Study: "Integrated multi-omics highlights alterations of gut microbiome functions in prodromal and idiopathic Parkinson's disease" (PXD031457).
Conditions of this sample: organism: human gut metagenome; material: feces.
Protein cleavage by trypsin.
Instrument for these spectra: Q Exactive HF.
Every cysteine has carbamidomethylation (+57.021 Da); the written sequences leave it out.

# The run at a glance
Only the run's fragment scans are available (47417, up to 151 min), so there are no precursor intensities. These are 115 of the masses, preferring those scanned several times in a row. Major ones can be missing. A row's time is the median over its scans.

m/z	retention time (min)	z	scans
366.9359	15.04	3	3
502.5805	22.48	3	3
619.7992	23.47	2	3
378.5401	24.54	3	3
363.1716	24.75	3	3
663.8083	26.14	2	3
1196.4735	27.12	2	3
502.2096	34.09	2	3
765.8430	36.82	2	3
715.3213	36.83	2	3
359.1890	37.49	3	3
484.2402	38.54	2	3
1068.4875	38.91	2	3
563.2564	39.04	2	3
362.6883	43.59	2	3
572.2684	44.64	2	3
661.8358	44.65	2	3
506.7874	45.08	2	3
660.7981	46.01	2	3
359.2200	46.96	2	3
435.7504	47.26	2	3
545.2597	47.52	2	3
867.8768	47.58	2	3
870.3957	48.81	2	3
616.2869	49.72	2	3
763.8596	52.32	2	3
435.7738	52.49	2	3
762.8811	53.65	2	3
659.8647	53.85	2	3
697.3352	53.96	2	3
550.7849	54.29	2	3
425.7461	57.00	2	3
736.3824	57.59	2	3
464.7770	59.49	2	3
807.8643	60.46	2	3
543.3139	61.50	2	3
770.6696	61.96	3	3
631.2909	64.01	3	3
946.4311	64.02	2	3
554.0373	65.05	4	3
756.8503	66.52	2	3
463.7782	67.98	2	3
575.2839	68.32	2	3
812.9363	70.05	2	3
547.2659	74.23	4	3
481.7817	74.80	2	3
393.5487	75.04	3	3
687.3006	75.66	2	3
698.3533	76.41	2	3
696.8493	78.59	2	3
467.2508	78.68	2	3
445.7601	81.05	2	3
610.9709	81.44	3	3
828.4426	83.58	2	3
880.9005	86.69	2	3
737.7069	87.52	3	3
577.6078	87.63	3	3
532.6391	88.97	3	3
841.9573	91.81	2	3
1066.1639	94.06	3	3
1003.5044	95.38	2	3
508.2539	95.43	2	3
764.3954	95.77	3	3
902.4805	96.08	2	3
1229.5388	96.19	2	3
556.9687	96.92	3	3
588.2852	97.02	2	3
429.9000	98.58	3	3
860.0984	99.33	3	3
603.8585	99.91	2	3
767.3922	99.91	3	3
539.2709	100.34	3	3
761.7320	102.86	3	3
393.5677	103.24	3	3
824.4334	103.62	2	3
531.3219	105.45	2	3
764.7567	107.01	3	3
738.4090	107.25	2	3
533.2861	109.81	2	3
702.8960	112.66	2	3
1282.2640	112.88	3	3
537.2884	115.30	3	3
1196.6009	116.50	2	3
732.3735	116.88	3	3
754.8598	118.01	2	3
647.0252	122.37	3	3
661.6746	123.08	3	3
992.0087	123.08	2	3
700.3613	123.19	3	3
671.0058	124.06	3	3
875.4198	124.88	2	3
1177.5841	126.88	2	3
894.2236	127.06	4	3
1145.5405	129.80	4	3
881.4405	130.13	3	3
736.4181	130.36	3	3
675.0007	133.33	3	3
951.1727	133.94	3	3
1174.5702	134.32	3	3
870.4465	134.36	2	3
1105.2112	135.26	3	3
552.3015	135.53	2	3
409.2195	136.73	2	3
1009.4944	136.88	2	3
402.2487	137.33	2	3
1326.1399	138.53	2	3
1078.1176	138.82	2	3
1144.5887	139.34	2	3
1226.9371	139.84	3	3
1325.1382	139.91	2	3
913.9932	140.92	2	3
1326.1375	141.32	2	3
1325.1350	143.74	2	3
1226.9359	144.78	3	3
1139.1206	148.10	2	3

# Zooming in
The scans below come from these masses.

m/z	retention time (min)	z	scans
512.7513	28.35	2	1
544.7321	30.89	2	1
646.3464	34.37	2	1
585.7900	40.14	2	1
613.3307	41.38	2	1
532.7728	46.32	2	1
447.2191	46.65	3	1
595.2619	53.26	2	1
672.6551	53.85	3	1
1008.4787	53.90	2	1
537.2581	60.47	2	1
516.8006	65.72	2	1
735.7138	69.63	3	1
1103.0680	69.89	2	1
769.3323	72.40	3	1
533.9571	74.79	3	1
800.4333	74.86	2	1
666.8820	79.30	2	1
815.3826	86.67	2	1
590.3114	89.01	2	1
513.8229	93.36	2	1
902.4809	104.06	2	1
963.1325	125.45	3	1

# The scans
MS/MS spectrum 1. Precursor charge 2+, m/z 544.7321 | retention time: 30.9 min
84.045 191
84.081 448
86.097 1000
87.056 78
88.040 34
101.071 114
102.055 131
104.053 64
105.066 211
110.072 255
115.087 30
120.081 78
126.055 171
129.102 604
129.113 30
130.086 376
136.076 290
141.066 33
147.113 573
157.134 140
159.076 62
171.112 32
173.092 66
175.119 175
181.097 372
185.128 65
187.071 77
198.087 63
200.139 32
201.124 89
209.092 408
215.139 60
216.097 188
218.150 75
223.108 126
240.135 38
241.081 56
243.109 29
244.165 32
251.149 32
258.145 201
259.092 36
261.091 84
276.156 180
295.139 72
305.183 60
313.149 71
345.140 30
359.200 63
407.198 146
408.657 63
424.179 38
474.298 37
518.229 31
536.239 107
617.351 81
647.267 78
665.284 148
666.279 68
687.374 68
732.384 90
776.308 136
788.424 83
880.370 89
Marked peaks: 147.113 y1, 276.156 y2, 407.198 y3, 536.239 y4, 665.284 y5, 880.370 y7, 209.092 b2, 424.179 b4, 129.102 y1-H2O, 130.086 y1-NH3, 258.145 y2-H2O, 518.229 y4-H2O, 647.267 y5-H2O, 776.308 y6-NH3, 84.045 a1, 181.097 a2, 295.139 internal-PSQ-H2O, 313.149 internal-PSQ, 345.140 internal-SQE, 84.081 K-NH3 immonium, 101.071 Q immonium, 102.055 E immonium, 104.053 M immonium
Possible sequences:
1) (pyro)-QPSQEEMEK | 99%

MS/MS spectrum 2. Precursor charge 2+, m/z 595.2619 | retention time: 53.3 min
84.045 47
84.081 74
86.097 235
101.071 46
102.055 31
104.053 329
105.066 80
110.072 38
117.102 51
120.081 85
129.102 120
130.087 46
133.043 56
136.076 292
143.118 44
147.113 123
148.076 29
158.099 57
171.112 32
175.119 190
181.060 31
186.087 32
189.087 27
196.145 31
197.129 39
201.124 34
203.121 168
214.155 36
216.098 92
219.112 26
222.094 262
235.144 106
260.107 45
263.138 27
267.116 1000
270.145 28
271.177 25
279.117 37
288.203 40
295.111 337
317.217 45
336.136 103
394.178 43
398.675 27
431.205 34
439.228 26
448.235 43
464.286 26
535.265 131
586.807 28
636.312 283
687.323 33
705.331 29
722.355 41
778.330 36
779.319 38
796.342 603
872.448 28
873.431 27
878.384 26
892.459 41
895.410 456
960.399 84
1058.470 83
Marked peaks: 175.119 y1, 288.203 y2, 448.235 y3, 535.265 y4, 636.312 y5, 796.342 y6, 398.675 y6^2+, 895.410 y7, 1058.470 y8, 295.111 b2, 394.178 b3, 271.177 y2-NH3, 431.205 y3-NH3, 778.330 y6-H2O, 779.319 y6-NH3, 878.384 y7-NH3, 267.116 a2, 189.087 internal-TS, 235.144 internal-YV-CO, 260.107 internal-VC, 263.138 internal-YV, 86.097 L/I immonium, 104.053 M immonium, 133.043 C(cam) immonium, 136.076 Y immonium
Possible sequences:
1) MYVCTSCLR | 99%

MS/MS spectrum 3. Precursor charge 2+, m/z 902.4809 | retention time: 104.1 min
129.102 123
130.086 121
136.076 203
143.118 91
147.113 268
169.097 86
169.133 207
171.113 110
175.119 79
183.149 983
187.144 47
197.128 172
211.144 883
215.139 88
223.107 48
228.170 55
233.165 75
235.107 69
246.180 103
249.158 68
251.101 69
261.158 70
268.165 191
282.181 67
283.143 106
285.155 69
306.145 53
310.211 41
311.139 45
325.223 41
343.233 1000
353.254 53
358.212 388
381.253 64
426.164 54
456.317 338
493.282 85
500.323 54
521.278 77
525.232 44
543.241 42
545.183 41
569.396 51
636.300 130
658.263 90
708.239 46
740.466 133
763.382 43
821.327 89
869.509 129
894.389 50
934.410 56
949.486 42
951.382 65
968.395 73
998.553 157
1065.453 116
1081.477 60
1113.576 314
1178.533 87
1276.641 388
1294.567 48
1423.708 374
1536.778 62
Marked peaks: 147.113 y1, 246.180 y2, 343.233 y3, 456.317 y4, 569.396 y5, 740.466 y7, 869.509 y8, 998.553 y9, 1113.576 y10, 1276.641 y11, 1423.708 y12, 171.113 b2, 268.165 b3, 381.253 b4, 129.102 y1-H2O, 130.086 y1-NH3, 228.170 y2-H2O, 325.223 y3-H2O, 143.118 a2, 353.254 a4, 169.097 internal-AP, 169.133 internal-PV-CO, 183.149 internal-PL-CO, 197.128 internal-PV, 211.144 internal-PL, 233.165 internal-LF-CO, 261.158 internal-LF, 282.181 internal-APL, 283.143 internal-FY-CO, 285.155 internal-GNI, 310.211 internal-LPV, 311.139 internal-FY, 358.212 internal-PLF, 426.164 internal-FYD, 521.278 internal-PLFY, 636.300 internal-PLFYD, 136.076 Y immonium
Possible sequences:
1) VAPLFYDEEGNILPVK | 99%

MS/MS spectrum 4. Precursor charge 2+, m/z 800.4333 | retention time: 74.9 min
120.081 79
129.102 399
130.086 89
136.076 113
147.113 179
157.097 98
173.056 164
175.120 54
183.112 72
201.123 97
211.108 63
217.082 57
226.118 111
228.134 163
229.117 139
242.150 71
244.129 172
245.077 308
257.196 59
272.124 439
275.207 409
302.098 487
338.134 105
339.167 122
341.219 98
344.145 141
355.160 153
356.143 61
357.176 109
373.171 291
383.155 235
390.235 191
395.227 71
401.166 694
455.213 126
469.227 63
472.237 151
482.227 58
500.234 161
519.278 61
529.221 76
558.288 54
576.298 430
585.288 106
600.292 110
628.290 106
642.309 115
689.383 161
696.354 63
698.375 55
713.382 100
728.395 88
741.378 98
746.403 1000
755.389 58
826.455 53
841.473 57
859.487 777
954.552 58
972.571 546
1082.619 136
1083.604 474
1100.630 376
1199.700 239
Marked peaks: 147.113 y1, 275.207 y2, 390.235 y3, 519.278 y4, 576.298 y5, 689.383 y6, 746.403 y7, 859.487 y8, 972.571 y9, 1100.630 y10, 1199.700 y11, 157.097 b2, 272.124 b3, 401.166 b4, 500.234 b5, 628.290 b6, 741.378 b7, 130.086 y1-NH3, 257.196 y2-H2O, 558.288 y5-H2O, 728.395 y7-H2O, 841.473 y8-H2O, 954.552 y9-H2O, 1082.619 y10-H2O, 1083.604 y10-NH3, 713.382 y13-H2O^2+, 383.155 b4-H2O, 482.227 b5-H2O, 129.102 a2, 244.129 a3, 373.171 a4, 472.237 a5, 173.056 internal-GD, 201.123 internal-EV-CO, 211.108 internal-EV-H2O, 217.082 internal-DE-CO, 228.134 internal-VQ, 229.117 internal-EV, 242.150 internal-QL, 245.077 internal-DE, 302.098 internal-GDE, 339.167 internal-EVQ-H2O, 341.219 internal-VQL, 344.145 internal-DEV, 357.176 internal-EVQ
Possible sequences:
1) VGDEVQLLGLGEDKK | 99%

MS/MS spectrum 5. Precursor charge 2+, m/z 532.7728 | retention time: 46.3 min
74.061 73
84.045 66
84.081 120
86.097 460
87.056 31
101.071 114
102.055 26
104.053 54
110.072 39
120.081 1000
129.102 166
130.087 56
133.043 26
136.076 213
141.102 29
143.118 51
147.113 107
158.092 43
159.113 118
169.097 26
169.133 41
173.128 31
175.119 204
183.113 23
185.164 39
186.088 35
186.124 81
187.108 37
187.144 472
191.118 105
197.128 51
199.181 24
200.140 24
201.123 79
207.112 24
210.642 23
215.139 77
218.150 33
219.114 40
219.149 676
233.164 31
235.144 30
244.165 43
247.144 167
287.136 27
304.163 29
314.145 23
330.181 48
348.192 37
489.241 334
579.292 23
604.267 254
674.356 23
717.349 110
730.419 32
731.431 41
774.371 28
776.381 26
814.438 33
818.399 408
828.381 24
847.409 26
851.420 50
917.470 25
Marked peaks: 175.119 y1, 304.163 y2, 489.241 y4, 604.267 y5, 717.349 y6, 818.399 y7, 917.470 y8, 247.144 b2, 348.192 b3, 158.092 y1-NH3, 287.136 y2-NH3, 330.181 b3-H2O, 219.149 a2, 173.128 internal-VT-CO, 183.113 internal-VT-H2O, 186.088 internal-GQ, 187.144 internal-TL-CO, 197.128 internal-TL-H2O, 201.123 internal-VT, 215.139 internal-TL, 74.061 T immonium, 84.045 E-H2O immonium, 86.097 L/I immonium, 101.071 Q immonium, 102.055 E immonium, 120.081 F immonium
Possible sequences:
1) FVTLDGQER | 99%

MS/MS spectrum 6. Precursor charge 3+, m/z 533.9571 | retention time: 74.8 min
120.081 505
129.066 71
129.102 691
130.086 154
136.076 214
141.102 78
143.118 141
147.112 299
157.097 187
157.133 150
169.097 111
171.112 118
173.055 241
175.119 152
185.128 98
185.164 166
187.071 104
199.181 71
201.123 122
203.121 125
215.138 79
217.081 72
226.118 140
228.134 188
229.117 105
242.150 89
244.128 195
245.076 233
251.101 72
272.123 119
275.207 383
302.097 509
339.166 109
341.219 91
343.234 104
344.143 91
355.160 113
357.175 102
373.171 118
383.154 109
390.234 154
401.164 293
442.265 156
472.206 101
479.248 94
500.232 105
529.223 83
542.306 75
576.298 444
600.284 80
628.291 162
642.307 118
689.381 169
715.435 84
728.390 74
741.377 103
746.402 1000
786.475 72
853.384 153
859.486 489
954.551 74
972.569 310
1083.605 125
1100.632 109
Same neutral mass as scan 4, in a different charge state and at about the same time. The peaks in common include scan 4's y2, y3, y5, y6, y7, y8, y9 and y10.
Marked peaks: 147.112 y1, 275.207 y2, 390.234 y3, 576.298 y5, 689.381 y6, 746.402 y7, 859.486 y8, 972.569 y9, 1100.632 y10, 157.097 b2, 272.123 b3, 401.164 b4, 500.232 b5, 628.291 b6, 741.377 b7, 130.086 y1-NH3, 728.390 y7-H2O, 954.551 y9-H2O, 1083.605 y10-NH3, 542.306 y10-NH3^2+, 383.154 b4-H2O, 129.102 a2, 244.128 a3, 373.171 a4, 143.118 internal-LG-CO, 171.112 internal-LG, 173.055 internal-GD, 187.071 internal-GE, 201.123 internal-EV-CO, 217.081 internal-DE-CO, 228.134 internal-VQ, 229.117 internal-EV, 242.150 internal-QL, 245.076 internal-DE, 302.097 internal-GDE, 339.166 internal-EVQ-H2O, 341.219 internal-VQL, 344.143 internal-DEV, 357.175 internal-EVQ, 472.206 internal-DEVQ
Possible sequences:
1) VGDEVQLLGLGEDKK | 99%

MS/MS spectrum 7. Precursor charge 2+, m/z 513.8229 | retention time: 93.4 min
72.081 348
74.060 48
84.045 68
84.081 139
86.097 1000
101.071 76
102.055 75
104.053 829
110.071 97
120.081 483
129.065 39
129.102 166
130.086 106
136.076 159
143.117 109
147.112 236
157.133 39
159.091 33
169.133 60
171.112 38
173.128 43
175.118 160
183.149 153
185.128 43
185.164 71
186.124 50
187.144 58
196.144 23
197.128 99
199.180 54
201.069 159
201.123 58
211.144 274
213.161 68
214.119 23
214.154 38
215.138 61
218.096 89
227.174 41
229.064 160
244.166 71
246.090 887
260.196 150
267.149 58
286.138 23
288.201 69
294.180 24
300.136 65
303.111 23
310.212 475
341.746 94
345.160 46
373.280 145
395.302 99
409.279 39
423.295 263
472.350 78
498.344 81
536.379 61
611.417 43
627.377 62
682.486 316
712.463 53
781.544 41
Marked peaks: 147.112 y1, 260.196 y2, 373.280 y3, 472.350 y4, 682.486 y6, 341.746 y6^2+, 246.090 b2, 345.160 b3, 129.102 y1-H2O, 130.086 y1-NH3, 229.064 b2-NH3, 218.096 a2, 169.133 internal-VP-CO, 183.149 internal-PL-CO, 185.164 internal-LV-CO, 186.124 internal-NV-CO, 197.128 internal-VP, 199.180 internal-IL-CO, 211.144 internal-PL, 213.161 internal-LV, 214.119 internal-NV, 227.174 internal-IL, 310.212 internal-VPL, 409.279 internal-VPLV, 423.295 internal-PLVI, 536.379 internal-PLVIL, 72.081 V immonium, 84.081 K-NH3 immonium, 86.097 L/I immonium, 104.053 M immonium
Possible sequences:
1) MNVPLVILK | 99%

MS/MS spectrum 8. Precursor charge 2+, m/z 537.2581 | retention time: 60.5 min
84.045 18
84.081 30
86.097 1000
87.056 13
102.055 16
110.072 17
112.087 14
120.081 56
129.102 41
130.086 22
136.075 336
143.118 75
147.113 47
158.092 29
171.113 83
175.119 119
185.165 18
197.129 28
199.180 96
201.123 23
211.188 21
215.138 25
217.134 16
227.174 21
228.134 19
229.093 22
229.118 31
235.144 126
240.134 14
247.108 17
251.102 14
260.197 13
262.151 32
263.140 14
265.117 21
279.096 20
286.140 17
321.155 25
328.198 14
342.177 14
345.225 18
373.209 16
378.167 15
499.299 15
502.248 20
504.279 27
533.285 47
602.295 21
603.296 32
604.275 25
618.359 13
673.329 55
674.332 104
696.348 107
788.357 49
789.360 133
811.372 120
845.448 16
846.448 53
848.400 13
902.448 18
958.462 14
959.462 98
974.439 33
Marked peaks: 175.119 y1, 345.225 y3, 533.285 y5, 696.348 y6, 811.372 y7, 974.439 y8, 263.140 b2, 378.167 b3, 158.092 y1-NH3, 328.198 y3-NH3, 235.144 a2, 251.102 internal-YD-CO, 279.096 internal-YD, 86.097 L/I immonium, 112.087 R-NH3 immonium, 136.075 Y immonium
Possible sequences:
1) VYDYGMGLR | 99%
Another precursor seems to contribute: IGIDATYYR (2+, m/z 536.28): 171.113 b2, 602.295 y4, 673.329 y5, 788.357 y6, 958.462 y8

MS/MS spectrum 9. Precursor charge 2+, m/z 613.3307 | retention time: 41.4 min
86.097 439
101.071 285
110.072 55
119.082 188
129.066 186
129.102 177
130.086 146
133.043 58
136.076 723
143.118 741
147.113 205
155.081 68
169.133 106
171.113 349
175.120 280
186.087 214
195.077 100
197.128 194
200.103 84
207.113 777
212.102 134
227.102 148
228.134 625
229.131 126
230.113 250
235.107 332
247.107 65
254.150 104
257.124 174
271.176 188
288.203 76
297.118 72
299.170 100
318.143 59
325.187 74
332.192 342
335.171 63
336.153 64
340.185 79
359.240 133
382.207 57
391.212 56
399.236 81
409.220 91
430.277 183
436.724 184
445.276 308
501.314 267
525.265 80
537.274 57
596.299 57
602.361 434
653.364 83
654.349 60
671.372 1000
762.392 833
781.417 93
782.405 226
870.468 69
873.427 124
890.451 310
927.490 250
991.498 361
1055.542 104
Marked peaks: 147.113 y1, 332.192 y3, 445.276 y4, 671.372 y6, 870.468 y8, 927.490 y9, 1055.542 y11, 171.113 b2, 228.134 b3, 299.170 b4, 129.102 y1-H2O, 130.086 y1-NH3, 653.364 y6-H2O, 654.349 y6-NH3, 781.417 y7-H2O, 782.405 y7-NH3, 391.212 y7-H2O^2+, 409.220 b6-H2O, 537.274 b7-H2O, 143.118 a2, 271.176 a4, 186.087 internal-GAG, 200.103 internal-AGA, 257.124 internal-GAQ, 340.185 internal-PEI, 525.265 internal-PEIGQ, 86.097 L/I immonium, 101.071 Q immonium
Possible sequences:
1) GLGAGAQPEIGQK | 99%
Another precursor seems to contribute: AYTQCTAAALR (2+, m/z 613.30): 175.120 y1, 235.107 b2, 288.203 y2, 336.153 b3, 359.240 y3, 430.277 y4, 501.314 y5, 602.361 y6, 762.392 y7, 890.451 y8, 991.498 y9

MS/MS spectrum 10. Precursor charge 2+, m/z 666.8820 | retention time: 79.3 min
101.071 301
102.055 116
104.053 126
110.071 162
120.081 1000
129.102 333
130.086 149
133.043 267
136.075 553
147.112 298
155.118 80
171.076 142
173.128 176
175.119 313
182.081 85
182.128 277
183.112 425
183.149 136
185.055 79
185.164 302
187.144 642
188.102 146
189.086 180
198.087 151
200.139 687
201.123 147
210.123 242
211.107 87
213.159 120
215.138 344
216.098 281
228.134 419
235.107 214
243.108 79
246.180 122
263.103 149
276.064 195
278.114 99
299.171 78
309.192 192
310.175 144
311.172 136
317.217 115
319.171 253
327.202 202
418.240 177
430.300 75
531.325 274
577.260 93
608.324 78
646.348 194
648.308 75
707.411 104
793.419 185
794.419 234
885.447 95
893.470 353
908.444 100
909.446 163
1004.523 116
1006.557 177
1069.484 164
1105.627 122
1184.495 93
Marked peaks: 147.112 y1, 246.180 y2, 317.217 y3, 430.300 y4, 707.411 y6, 893.470 y8, 1006.557 y9, 1105.627 y10, 228.134 b2, 327.202 b3, 129.102 y1-H2O, 130.086 y1-NH3, 210.123 b2-H2O, 211.107 b2-NH3, 309.192 b3-H2O, 310.175 b3-NH3, 885.447 b8-H2O, 101.071 a1, 200.139 a2, 299.171 internal-NLA, 102.055 E immonium, 136.075 Y immonium
Possible sequences:
1) QVVLGEYNLAVK | 99%

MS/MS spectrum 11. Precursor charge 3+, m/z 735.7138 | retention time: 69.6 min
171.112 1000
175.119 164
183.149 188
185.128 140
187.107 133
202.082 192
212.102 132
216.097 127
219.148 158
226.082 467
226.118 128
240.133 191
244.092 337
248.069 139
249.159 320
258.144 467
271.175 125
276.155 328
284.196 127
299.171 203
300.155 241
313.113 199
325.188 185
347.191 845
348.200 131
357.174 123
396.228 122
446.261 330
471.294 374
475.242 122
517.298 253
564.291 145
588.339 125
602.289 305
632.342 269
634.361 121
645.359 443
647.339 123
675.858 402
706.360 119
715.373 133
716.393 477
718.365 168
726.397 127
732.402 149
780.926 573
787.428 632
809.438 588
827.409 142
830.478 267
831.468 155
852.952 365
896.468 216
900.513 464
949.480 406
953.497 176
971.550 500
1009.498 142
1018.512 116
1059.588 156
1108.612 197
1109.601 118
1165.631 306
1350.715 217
Marked peaks: 276.155 y2, 347.191 y3, 446.261 y4, 517.298 y5, 588.339 y6, 645.359 y7, 716.393 y8, 787.428 y9, 900.513 y10, 971.550 y11, 1108.612 y12, 1165.631 y13, 1350.715 y15, 675.858 y15^2+, 732.402 y16^2+, 780.926 y17^2+, 809.438 y18^2+, 852.952 y19^2+, 896.468 y20^2+, 953.497 y21^2+, 171.112 b2, 300.155 b3, 258.144 y2-H2O, 1009.498 y22-NH3^2+, 185.128 internal-AL, 202.082 internal-NS, 216.097 internal-EN-CO, 226.082 internal-EN-H2O, 244.092 internal-EN, 299.171 internal-LGQ, 325.188 internal-GPLG, 357.174 internal-IEN
Possible sequences:
1) GIENSSGPLGQGHALAAGAAVAEK | 50%
2) GIENSSGPLGQGHAIAAGAAVAEK | 50%

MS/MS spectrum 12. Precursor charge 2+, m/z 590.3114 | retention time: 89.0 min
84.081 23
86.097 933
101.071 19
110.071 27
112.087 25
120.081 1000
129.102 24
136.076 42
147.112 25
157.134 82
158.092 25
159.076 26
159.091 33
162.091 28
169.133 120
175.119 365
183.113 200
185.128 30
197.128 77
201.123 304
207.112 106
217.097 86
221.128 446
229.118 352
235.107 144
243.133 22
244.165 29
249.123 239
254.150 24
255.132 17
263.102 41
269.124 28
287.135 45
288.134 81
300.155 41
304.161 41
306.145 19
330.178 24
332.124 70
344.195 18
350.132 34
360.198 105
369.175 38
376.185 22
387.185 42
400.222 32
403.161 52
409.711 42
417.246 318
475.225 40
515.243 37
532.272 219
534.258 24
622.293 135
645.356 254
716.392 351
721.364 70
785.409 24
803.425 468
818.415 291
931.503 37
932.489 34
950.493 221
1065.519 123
Marked peaks: 175.119 y1, 360.198 y3, 475.225 y4, 622.293 y5, 721.364 y6, 818.415 y7, 409.711 y7^2+, 931.503 y8, 249.123 b2, 158.092 y1-NH3, 344.195 b3-H2O, 221.128 a2, 169.133 internal-PV-CO, 197.128 internal-PV, 235.107 internal-FD-CO, 263.102 internal-FD, 86.097 L/I immonium, 112.087 R-NH3 immonium, 120.081 F immonium
Possible sequences:
1) TFLPVFDANR | 98%

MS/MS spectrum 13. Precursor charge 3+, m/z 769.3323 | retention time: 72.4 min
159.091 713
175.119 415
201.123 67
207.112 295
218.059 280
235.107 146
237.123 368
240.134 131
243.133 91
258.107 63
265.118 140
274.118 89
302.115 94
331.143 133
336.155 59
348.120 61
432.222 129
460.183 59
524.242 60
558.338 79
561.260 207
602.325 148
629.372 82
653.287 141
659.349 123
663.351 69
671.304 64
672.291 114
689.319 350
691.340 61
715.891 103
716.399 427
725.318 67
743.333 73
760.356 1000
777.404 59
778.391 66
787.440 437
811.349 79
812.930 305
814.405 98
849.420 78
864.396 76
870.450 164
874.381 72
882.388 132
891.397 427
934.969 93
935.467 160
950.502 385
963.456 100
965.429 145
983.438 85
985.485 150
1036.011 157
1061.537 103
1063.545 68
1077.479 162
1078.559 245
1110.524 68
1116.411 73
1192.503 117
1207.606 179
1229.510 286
Marked peaks: 175.119 y1, 432.222 y3, 561.260 y4, 689.319 y5, 760.356 y6, 891.397 y7, 1077.479 y8, 1192.503 y9, 524.242 b5, 653.287 b6, 811.349 b8, 882.388 b9, 983.438 b10, 1229.510 b12, 671.304 y5-H2O, 672.291 y5-NH3, 336.155 y5-H2O^2+, 743.333 y6-NH3, 874.381 y7-NH3, 965.429 b10-H2O, 258.107 internal-QE, 274.118 internal-DW-CO, 302.115 internal-DW, 331.143 internal-MAQ, 348.120 internal-TMD, 460.183 internal-MAQE, 159.091 W immonium
Possible sequences:
1) IGDTHEGTATMDWMAQEQER | 99%

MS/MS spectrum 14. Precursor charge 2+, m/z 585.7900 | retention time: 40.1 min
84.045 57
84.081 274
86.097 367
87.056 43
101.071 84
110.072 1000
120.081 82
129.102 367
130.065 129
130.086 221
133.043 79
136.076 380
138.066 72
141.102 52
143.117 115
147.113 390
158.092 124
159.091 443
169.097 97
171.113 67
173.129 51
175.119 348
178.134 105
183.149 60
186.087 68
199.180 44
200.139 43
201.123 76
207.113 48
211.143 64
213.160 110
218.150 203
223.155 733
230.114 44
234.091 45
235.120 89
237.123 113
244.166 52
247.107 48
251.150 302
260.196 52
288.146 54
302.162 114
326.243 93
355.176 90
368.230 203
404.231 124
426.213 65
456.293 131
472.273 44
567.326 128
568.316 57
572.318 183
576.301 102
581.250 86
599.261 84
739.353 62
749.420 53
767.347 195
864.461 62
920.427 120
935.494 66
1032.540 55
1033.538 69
Marked peaks: 147.113 y1, 218.150 y2, 404.231 y3, 572.318 y5, 920.427 y8, 251.150 b2, 599.261 b5, 767.347 b7, 129.102 y1-H2O, 130.086 y1-NH3, 200.139 y2-H2O, 201.123 y2-NH3, 581.250 b5-H2O, 223.155 a2, 739.353 a7, 141.102 internal-PA-CO, 169.097 internal-PA, 355.176 internal-PAW, 426.213 internal-PAWA, 84.081 K-NH3 immonium, 86.097 L/I immonium, 110.072 H immonium, 133.043 C(cam) immonium, 159.091 W immonium
Possible sequences:
1) HICSTPAWAK | 99%

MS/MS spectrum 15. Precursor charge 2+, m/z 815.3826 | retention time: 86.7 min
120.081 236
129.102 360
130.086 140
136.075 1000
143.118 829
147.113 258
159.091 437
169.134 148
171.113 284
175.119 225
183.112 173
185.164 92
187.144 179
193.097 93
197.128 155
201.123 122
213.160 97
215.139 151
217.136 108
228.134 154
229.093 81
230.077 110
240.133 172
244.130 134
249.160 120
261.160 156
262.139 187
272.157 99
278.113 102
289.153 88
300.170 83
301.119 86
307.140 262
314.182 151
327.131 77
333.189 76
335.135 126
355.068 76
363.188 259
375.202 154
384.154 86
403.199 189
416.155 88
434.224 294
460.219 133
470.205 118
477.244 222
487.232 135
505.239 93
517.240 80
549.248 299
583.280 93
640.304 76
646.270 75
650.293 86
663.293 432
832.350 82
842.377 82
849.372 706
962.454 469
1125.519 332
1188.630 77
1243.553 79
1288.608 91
Marked peaks: 147.113 y1, 262.139 y2, 363.188 y3, 434.224 y4, 549.248 y5, 663.293 y6, 849.372 y7, 962.454 y8, 1125.519 y9, 171.113 b2, 228.134 b3, 505.239 b6, 129.102 y1-H2O, 130.086 y1-NH3, 244.130 y2-H2O, 646.270 y6-NH3, 832.350 y7-NH3, 487.232 b6-H2O, 650.293 b7-H2O, 143.118 a2, 477.244 a6, 230.077 internal-ND, 278.113 internal-GGY, 300.170 internal-LW, 327.131 internal-YY, 335.135 internal-GGGY, 384.154 internal-GYY, 416.155 internal-WND, 136.075 Y immonium, 159.091 W immonium
Possible sequences:
1) GLGGGYYLWNDATDK | 99%

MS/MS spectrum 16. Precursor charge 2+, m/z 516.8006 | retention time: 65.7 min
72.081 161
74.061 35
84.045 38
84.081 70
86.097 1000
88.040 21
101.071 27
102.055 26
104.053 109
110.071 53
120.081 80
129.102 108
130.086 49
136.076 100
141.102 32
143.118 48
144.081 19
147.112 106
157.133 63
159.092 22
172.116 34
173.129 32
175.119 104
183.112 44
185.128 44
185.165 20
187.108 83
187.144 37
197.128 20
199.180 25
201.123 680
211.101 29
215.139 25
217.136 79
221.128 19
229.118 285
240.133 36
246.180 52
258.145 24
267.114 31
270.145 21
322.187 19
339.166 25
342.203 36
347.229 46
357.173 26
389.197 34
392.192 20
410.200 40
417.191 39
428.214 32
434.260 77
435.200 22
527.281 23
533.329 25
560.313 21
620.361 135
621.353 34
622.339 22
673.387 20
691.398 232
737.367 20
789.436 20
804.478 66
Marked peaks: 147.112 y1, 246.180 y2, 347.229 y3, 434.260 y4, 533.329 y5, 620.361 y6, 691.398 y7, 804.478 y8, 229.118 b2, 342.203 b3, 129.102 y1-H2O, 130.086 y1-NH3, 673.387 y7-H2O, 88.040 a1, 201.123 a2, 157.133 internal-IA-CO, 185.128 internal-IA, 187.108 internal-SV, 240.133 internal-ASV-H2O, 258.145 internal-ASV, 72.081 V immonium, 74.061 T immonium, 84.081 K-NH3 immonium, 86.097 L/I immonium
Possible sequences:
1) DLIASVSTVK | 99%

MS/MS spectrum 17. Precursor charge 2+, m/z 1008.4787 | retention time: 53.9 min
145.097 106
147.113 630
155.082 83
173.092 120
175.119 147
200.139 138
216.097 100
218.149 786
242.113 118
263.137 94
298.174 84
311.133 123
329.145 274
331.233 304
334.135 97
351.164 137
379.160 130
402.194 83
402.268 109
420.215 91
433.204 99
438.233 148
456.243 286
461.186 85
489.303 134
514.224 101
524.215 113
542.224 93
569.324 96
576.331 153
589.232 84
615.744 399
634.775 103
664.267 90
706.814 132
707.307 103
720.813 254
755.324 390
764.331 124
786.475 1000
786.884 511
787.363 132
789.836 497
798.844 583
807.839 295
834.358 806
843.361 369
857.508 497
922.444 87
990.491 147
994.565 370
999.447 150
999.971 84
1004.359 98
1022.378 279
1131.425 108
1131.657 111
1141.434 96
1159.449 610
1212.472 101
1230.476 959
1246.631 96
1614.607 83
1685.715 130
Marked peaks: 147.113 y1, 218.149 y2, 331.233 y3, 402.268 y4, 489.303 y5, 576.331 y6, 786.475 y8, 857.508 y9, 994.565 y10, 1246.631 y12, 922.444 y17^2+, 173.092 b2, 1022.378 b9, 1159.449 b10, 1230.476 b11, 615.744 b11^2+, 664.267 b12^2+, 720.813 b13^2+, 764.331 b14^2+, 807.839 b15^2+, 1685.715 b16, 843.361 b16^2+, 200.139 y2-H2O, 155.082 b2-H2O, 242.113 b3-H2O, 329.145 b4-H2O, 589.232 b6-H2O, 1004.359 b9-H2O, 1141.434 b10-H2O, 1212.472 b11-H2O, 755.324 b14-H2O^2+, 798.844 b15-H2O^2+, 834.358 b16-H2O^2+, 145.097 a2, 999.971 precursor-NH3^2+, 298.174 internal-PLS, 456.243 internal-PLSSA, 461.186 internal-DHHA, 569.324 internal-PLSSAI
Possible sequences:
1) ATSSMEYDHHAPLSSAIAK | 99%

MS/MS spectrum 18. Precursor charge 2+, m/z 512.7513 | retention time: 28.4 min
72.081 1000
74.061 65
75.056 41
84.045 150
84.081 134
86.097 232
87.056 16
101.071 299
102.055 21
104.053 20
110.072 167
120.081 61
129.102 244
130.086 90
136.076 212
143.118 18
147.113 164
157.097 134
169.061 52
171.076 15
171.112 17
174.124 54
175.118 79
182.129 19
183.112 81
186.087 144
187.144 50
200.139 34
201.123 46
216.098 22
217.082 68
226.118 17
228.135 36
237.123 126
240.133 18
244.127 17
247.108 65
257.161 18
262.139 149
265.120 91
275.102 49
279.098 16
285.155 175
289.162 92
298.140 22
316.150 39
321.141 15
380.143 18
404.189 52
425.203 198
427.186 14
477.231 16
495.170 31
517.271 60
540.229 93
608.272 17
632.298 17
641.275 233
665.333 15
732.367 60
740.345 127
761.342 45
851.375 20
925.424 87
Marked peaks: 147.113 y1, 262.139 y2, 425.203 y3, 540.229 y4, 641.275 y5, 321.141 y5^2+, 740.345 y6, 925.424 y8, 157.097 b2, 285.155 b3, 130.086 y1-NH3, 244.127 y2-H2O, 851.375 y7-NH3, 129.102 a2, 257.161 a3, 183.112 internal-VT-H2O, 186.087 internal-GQ, 200.139 internal-QV-CO, 201.123 internal-VT, 217.082 internal-TD, 228.135 internal-QV, 279.098 internal-DY, 298.140 internal-VTD-H2O, 316.150 internal-VTD, 380.143 internal-TDY, 495.170 internal-TDYD, 72.081 V immonium, 74.061 T immonium, 84.045 Q-NH3 immonium, 84.081 K-NH3 immonium, 101.071 Q immonium, 136.076 Y immonium
Possible sequences:
1) VGQVTDYDK | 99%

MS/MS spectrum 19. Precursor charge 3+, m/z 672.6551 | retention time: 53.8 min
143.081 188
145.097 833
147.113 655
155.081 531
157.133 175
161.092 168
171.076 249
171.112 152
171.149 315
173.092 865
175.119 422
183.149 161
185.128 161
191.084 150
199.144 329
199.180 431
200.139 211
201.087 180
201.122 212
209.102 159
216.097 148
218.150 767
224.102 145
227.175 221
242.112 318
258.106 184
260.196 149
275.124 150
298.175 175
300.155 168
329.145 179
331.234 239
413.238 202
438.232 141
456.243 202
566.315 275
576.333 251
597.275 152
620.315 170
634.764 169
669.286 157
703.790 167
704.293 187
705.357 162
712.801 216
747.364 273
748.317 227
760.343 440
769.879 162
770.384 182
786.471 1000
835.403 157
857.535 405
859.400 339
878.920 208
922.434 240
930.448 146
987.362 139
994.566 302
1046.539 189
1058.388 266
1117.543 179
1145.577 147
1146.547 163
The same neutral mass as scan 17, in a different charge state and at about the same time. The peaks in common include scan 17's b2, y1, y2, y3, y6, y8, y10 and y17^2+.
Marked peaks: 147.113 y1, 218.150 y2, 331.234 y3, 576.333 y6, 786.471 y8, 994.566 y10, 566.315 y11^2+, 705.357 y13^2+, 769.879 y14^2+, 835.403 y15^2+, 878.920 y16^2+, 922.434 y17^2+, 173.092 b2, 200.139 y2-H2O, 201.122 y2-NH3, 155.081 b2-H2O, 242.112 b3-H2O, 329.145 b4-H2O, 145.097 a2, 157.133 internal-AI-CO, 185.128 internal-AI, 209.102 internal-HA, 275.124 internal-HH, 298.175 internal-PLS, 456.243 internal-PLSSA, 770.384 y14^2+ M+1
Possible sequences:
1) ATSSMEYDHHAPLSSAIAK | 99%

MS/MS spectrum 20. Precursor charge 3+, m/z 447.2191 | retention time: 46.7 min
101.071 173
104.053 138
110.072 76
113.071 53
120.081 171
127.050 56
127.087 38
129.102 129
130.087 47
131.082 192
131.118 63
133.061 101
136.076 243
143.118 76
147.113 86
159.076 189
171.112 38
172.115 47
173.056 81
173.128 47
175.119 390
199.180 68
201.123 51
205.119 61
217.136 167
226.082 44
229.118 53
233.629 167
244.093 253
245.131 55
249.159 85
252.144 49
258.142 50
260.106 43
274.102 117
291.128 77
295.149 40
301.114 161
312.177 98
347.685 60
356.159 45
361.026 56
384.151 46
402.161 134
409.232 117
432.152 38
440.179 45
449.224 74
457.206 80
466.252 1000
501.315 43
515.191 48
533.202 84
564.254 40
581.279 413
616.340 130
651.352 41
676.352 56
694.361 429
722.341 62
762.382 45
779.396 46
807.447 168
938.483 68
Marked peaks: 175.119 y1, 312.177 y2, 409.232 y3, 205.119 y3^2+, 466.252 y4, 233.629 y4^2+, 581.279 y5, 694.361 y6, 347.685 y6^2+, 807.447 y7, 938.483 y8, 159.076 b2, 274.102 b3, 402.161 b4, 533.202 b5, 295.149 y2-NH3, 449.224 y4-NH3, 564.254 y5-NH3, 676.352 y6-H2O, 384.151 b4-H2O, 515.191 b5-H2O, 131.082 a2, 173.056 internal-GD, 201.123 internal-LD-CO, 217.136 internal-MI-CO, 229.118 internal-LD, 244.093 internal-DQ, 245.131 internal-MI, 260.106 internal-QM, 301.114 internal-GDQ, 432.152 internal-GDQM, 101.071 Q immonium, 104.053 M immonium, 110.072 H immonium
Possible sequences:
1) TGDQMILDGPHR | 99%

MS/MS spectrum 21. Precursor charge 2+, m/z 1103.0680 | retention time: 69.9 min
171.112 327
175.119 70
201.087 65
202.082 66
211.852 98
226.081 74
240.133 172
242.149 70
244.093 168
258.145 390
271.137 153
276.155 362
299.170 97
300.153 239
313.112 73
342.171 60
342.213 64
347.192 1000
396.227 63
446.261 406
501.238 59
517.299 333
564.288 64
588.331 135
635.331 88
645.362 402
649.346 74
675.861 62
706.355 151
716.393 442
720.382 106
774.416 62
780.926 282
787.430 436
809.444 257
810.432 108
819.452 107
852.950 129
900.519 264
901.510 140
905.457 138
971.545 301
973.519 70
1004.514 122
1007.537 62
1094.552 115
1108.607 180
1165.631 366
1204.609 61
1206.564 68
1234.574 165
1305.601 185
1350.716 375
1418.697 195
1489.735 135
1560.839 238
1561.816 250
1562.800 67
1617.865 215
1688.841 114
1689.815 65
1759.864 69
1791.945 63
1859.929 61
Marked peaks: 276.155 y2, 347.192 y3, 446.261 y4, 517.299 y5, 588.331 y6, 645.362 y7, 716.393 y8, 787.430 y9, 900.519 y10, 971.545 y11, 1108.607 y12, 1165.631 y13, 1350.716 y15, 675.861 y15^2+, 1560.839 y17, 780.926 y17^2+, 1617.865 y18, 809.444 y18^2+, 852.950 y19^2+, 1791.945 y20, 171.112 b2, 300.153 b3, 501.238 b5, 1234.574 b13, 1305.601 b14, 1418.697 b15, 1489.735 b16, 1688.841 b19, 1759.864 b20, 258.145 y2-H2O, 1094.552 precursor-NH3^2+, 201.087 internal-AE, 202.082 internal-NS, 226.081 internal-EN-H2O, 242.149 internal-AAV, 244.093 internal-EN, 271.137 internal-AAGA, 299.170 internal-LGQ
Possible sequences:
1) GIENSSGPLGQGHALAAGAAVAEK | 50%
2) GIENSSGPLGQGHAIAAGAAVAEK | 50%

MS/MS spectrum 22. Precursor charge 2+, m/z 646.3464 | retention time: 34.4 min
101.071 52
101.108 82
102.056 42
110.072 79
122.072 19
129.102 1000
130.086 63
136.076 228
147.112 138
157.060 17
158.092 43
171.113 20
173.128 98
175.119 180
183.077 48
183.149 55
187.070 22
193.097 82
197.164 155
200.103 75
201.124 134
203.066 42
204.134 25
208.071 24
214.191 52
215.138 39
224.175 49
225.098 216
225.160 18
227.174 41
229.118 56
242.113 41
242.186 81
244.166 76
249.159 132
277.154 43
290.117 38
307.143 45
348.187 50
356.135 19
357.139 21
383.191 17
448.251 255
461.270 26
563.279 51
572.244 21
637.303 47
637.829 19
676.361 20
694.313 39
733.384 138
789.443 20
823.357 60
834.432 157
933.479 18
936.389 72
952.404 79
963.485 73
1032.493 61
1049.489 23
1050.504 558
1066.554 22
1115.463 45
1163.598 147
Marked peaks: none
Possible sequences: unknown

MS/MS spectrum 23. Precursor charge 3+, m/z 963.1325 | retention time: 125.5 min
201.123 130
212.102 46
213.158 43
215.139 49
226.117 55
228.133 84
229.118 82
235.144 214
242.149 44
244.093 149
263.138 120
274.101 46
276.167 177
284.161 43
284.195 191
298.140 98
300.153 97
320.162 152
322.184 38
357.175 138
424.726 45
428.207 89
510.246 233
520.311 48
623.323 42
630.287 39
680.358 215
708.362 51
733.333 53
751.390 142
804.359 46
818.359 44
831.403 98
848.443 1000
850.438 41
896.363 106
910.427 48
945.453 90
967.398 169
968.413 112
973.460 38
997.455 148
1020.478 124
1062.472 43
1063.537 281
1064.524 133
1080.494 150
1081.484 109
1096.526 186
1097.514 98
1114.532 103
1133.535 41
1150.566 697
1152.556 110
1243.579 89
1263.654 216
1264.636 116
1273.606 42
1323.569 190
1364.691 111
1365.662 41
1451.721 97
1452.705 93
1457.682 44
Marked peaks: 322.184 y2, 510.246 y4, 623.323 y5, 680.358 y6, 751.390 y7, 848.443 y8, 424.726 y8^2+, 1063.537 y10, 1150.566 y11, 1263.654 y12, 1364.691 y13, 1451.721 y14, 263.138 b2, 320.162 b3, 896.363 b9, 967.398 b10, 1080.494 b11, 1323.569 b14, 831.403 y8-NH3, 945.453 y9-NH3, 1133.535 y11-NH3, 1062.472 b11-H2O, 235.144 a2, 201.123 internal-LS, 212.102 internal-NP, 215.139 internal-TI, 226.117 internal-PAG, 228.133 internal-GIG, 229.118 internal-DL, 242.149 internal-ALG, 244.093 internal-GAD, 300.153 internal-ADL, 357.175 internal-LGAD
Possible sequences:
1) YVGMGGAMEALGADLSTISTNPAGIGMFR | 99%

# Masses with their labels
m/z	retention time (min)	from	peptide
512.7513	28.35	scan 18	VGQVTDYDK
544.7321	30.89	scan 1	(pyro)-QPSQEEMEK
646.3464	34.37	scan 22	unknown
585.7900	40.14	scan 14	HICSTPAWAK
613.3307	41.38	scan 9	GLGAGAQPEIGQK
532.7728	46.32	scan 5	FVTLDGQER
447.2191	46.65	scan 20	TGDQMILDGPHR
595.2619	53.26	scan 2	MYVCTSCLR
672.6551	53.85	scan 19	ATSSMEYDHHAPLSSAIAK
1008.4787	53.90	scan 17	ATSSMEYDHHAPLSSAIAK
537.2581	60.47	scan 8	VYDYGMGLR
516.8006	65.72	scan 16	DLIASVSTVK
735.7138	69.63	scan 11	GIENSSGPLGQGHALAAGAAVAEK (I or L uncertain)
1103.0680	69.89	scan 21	GIENSSGPLGQGHALAAGAAVAEK (I or L uncertain)
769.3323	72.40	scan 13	IGDTHEGTATMDWMAQEQER
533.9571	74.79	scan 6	VGDEVQLLGLGEDKK
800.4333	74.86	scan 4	VGDEVQLLGLGEDKK
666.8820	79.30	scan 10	QVVLGEYNLAVK
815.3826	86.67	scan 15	GLGGGYYLWNDATDK
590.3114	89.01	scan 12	TFLPVFDANR
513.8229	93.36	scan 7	MNVPLVILK
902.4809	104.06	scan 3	VAPLFYDEEGNILPVK
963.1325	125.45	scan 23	YVGMGGAMEALGADLSTISTNPAGIGMFR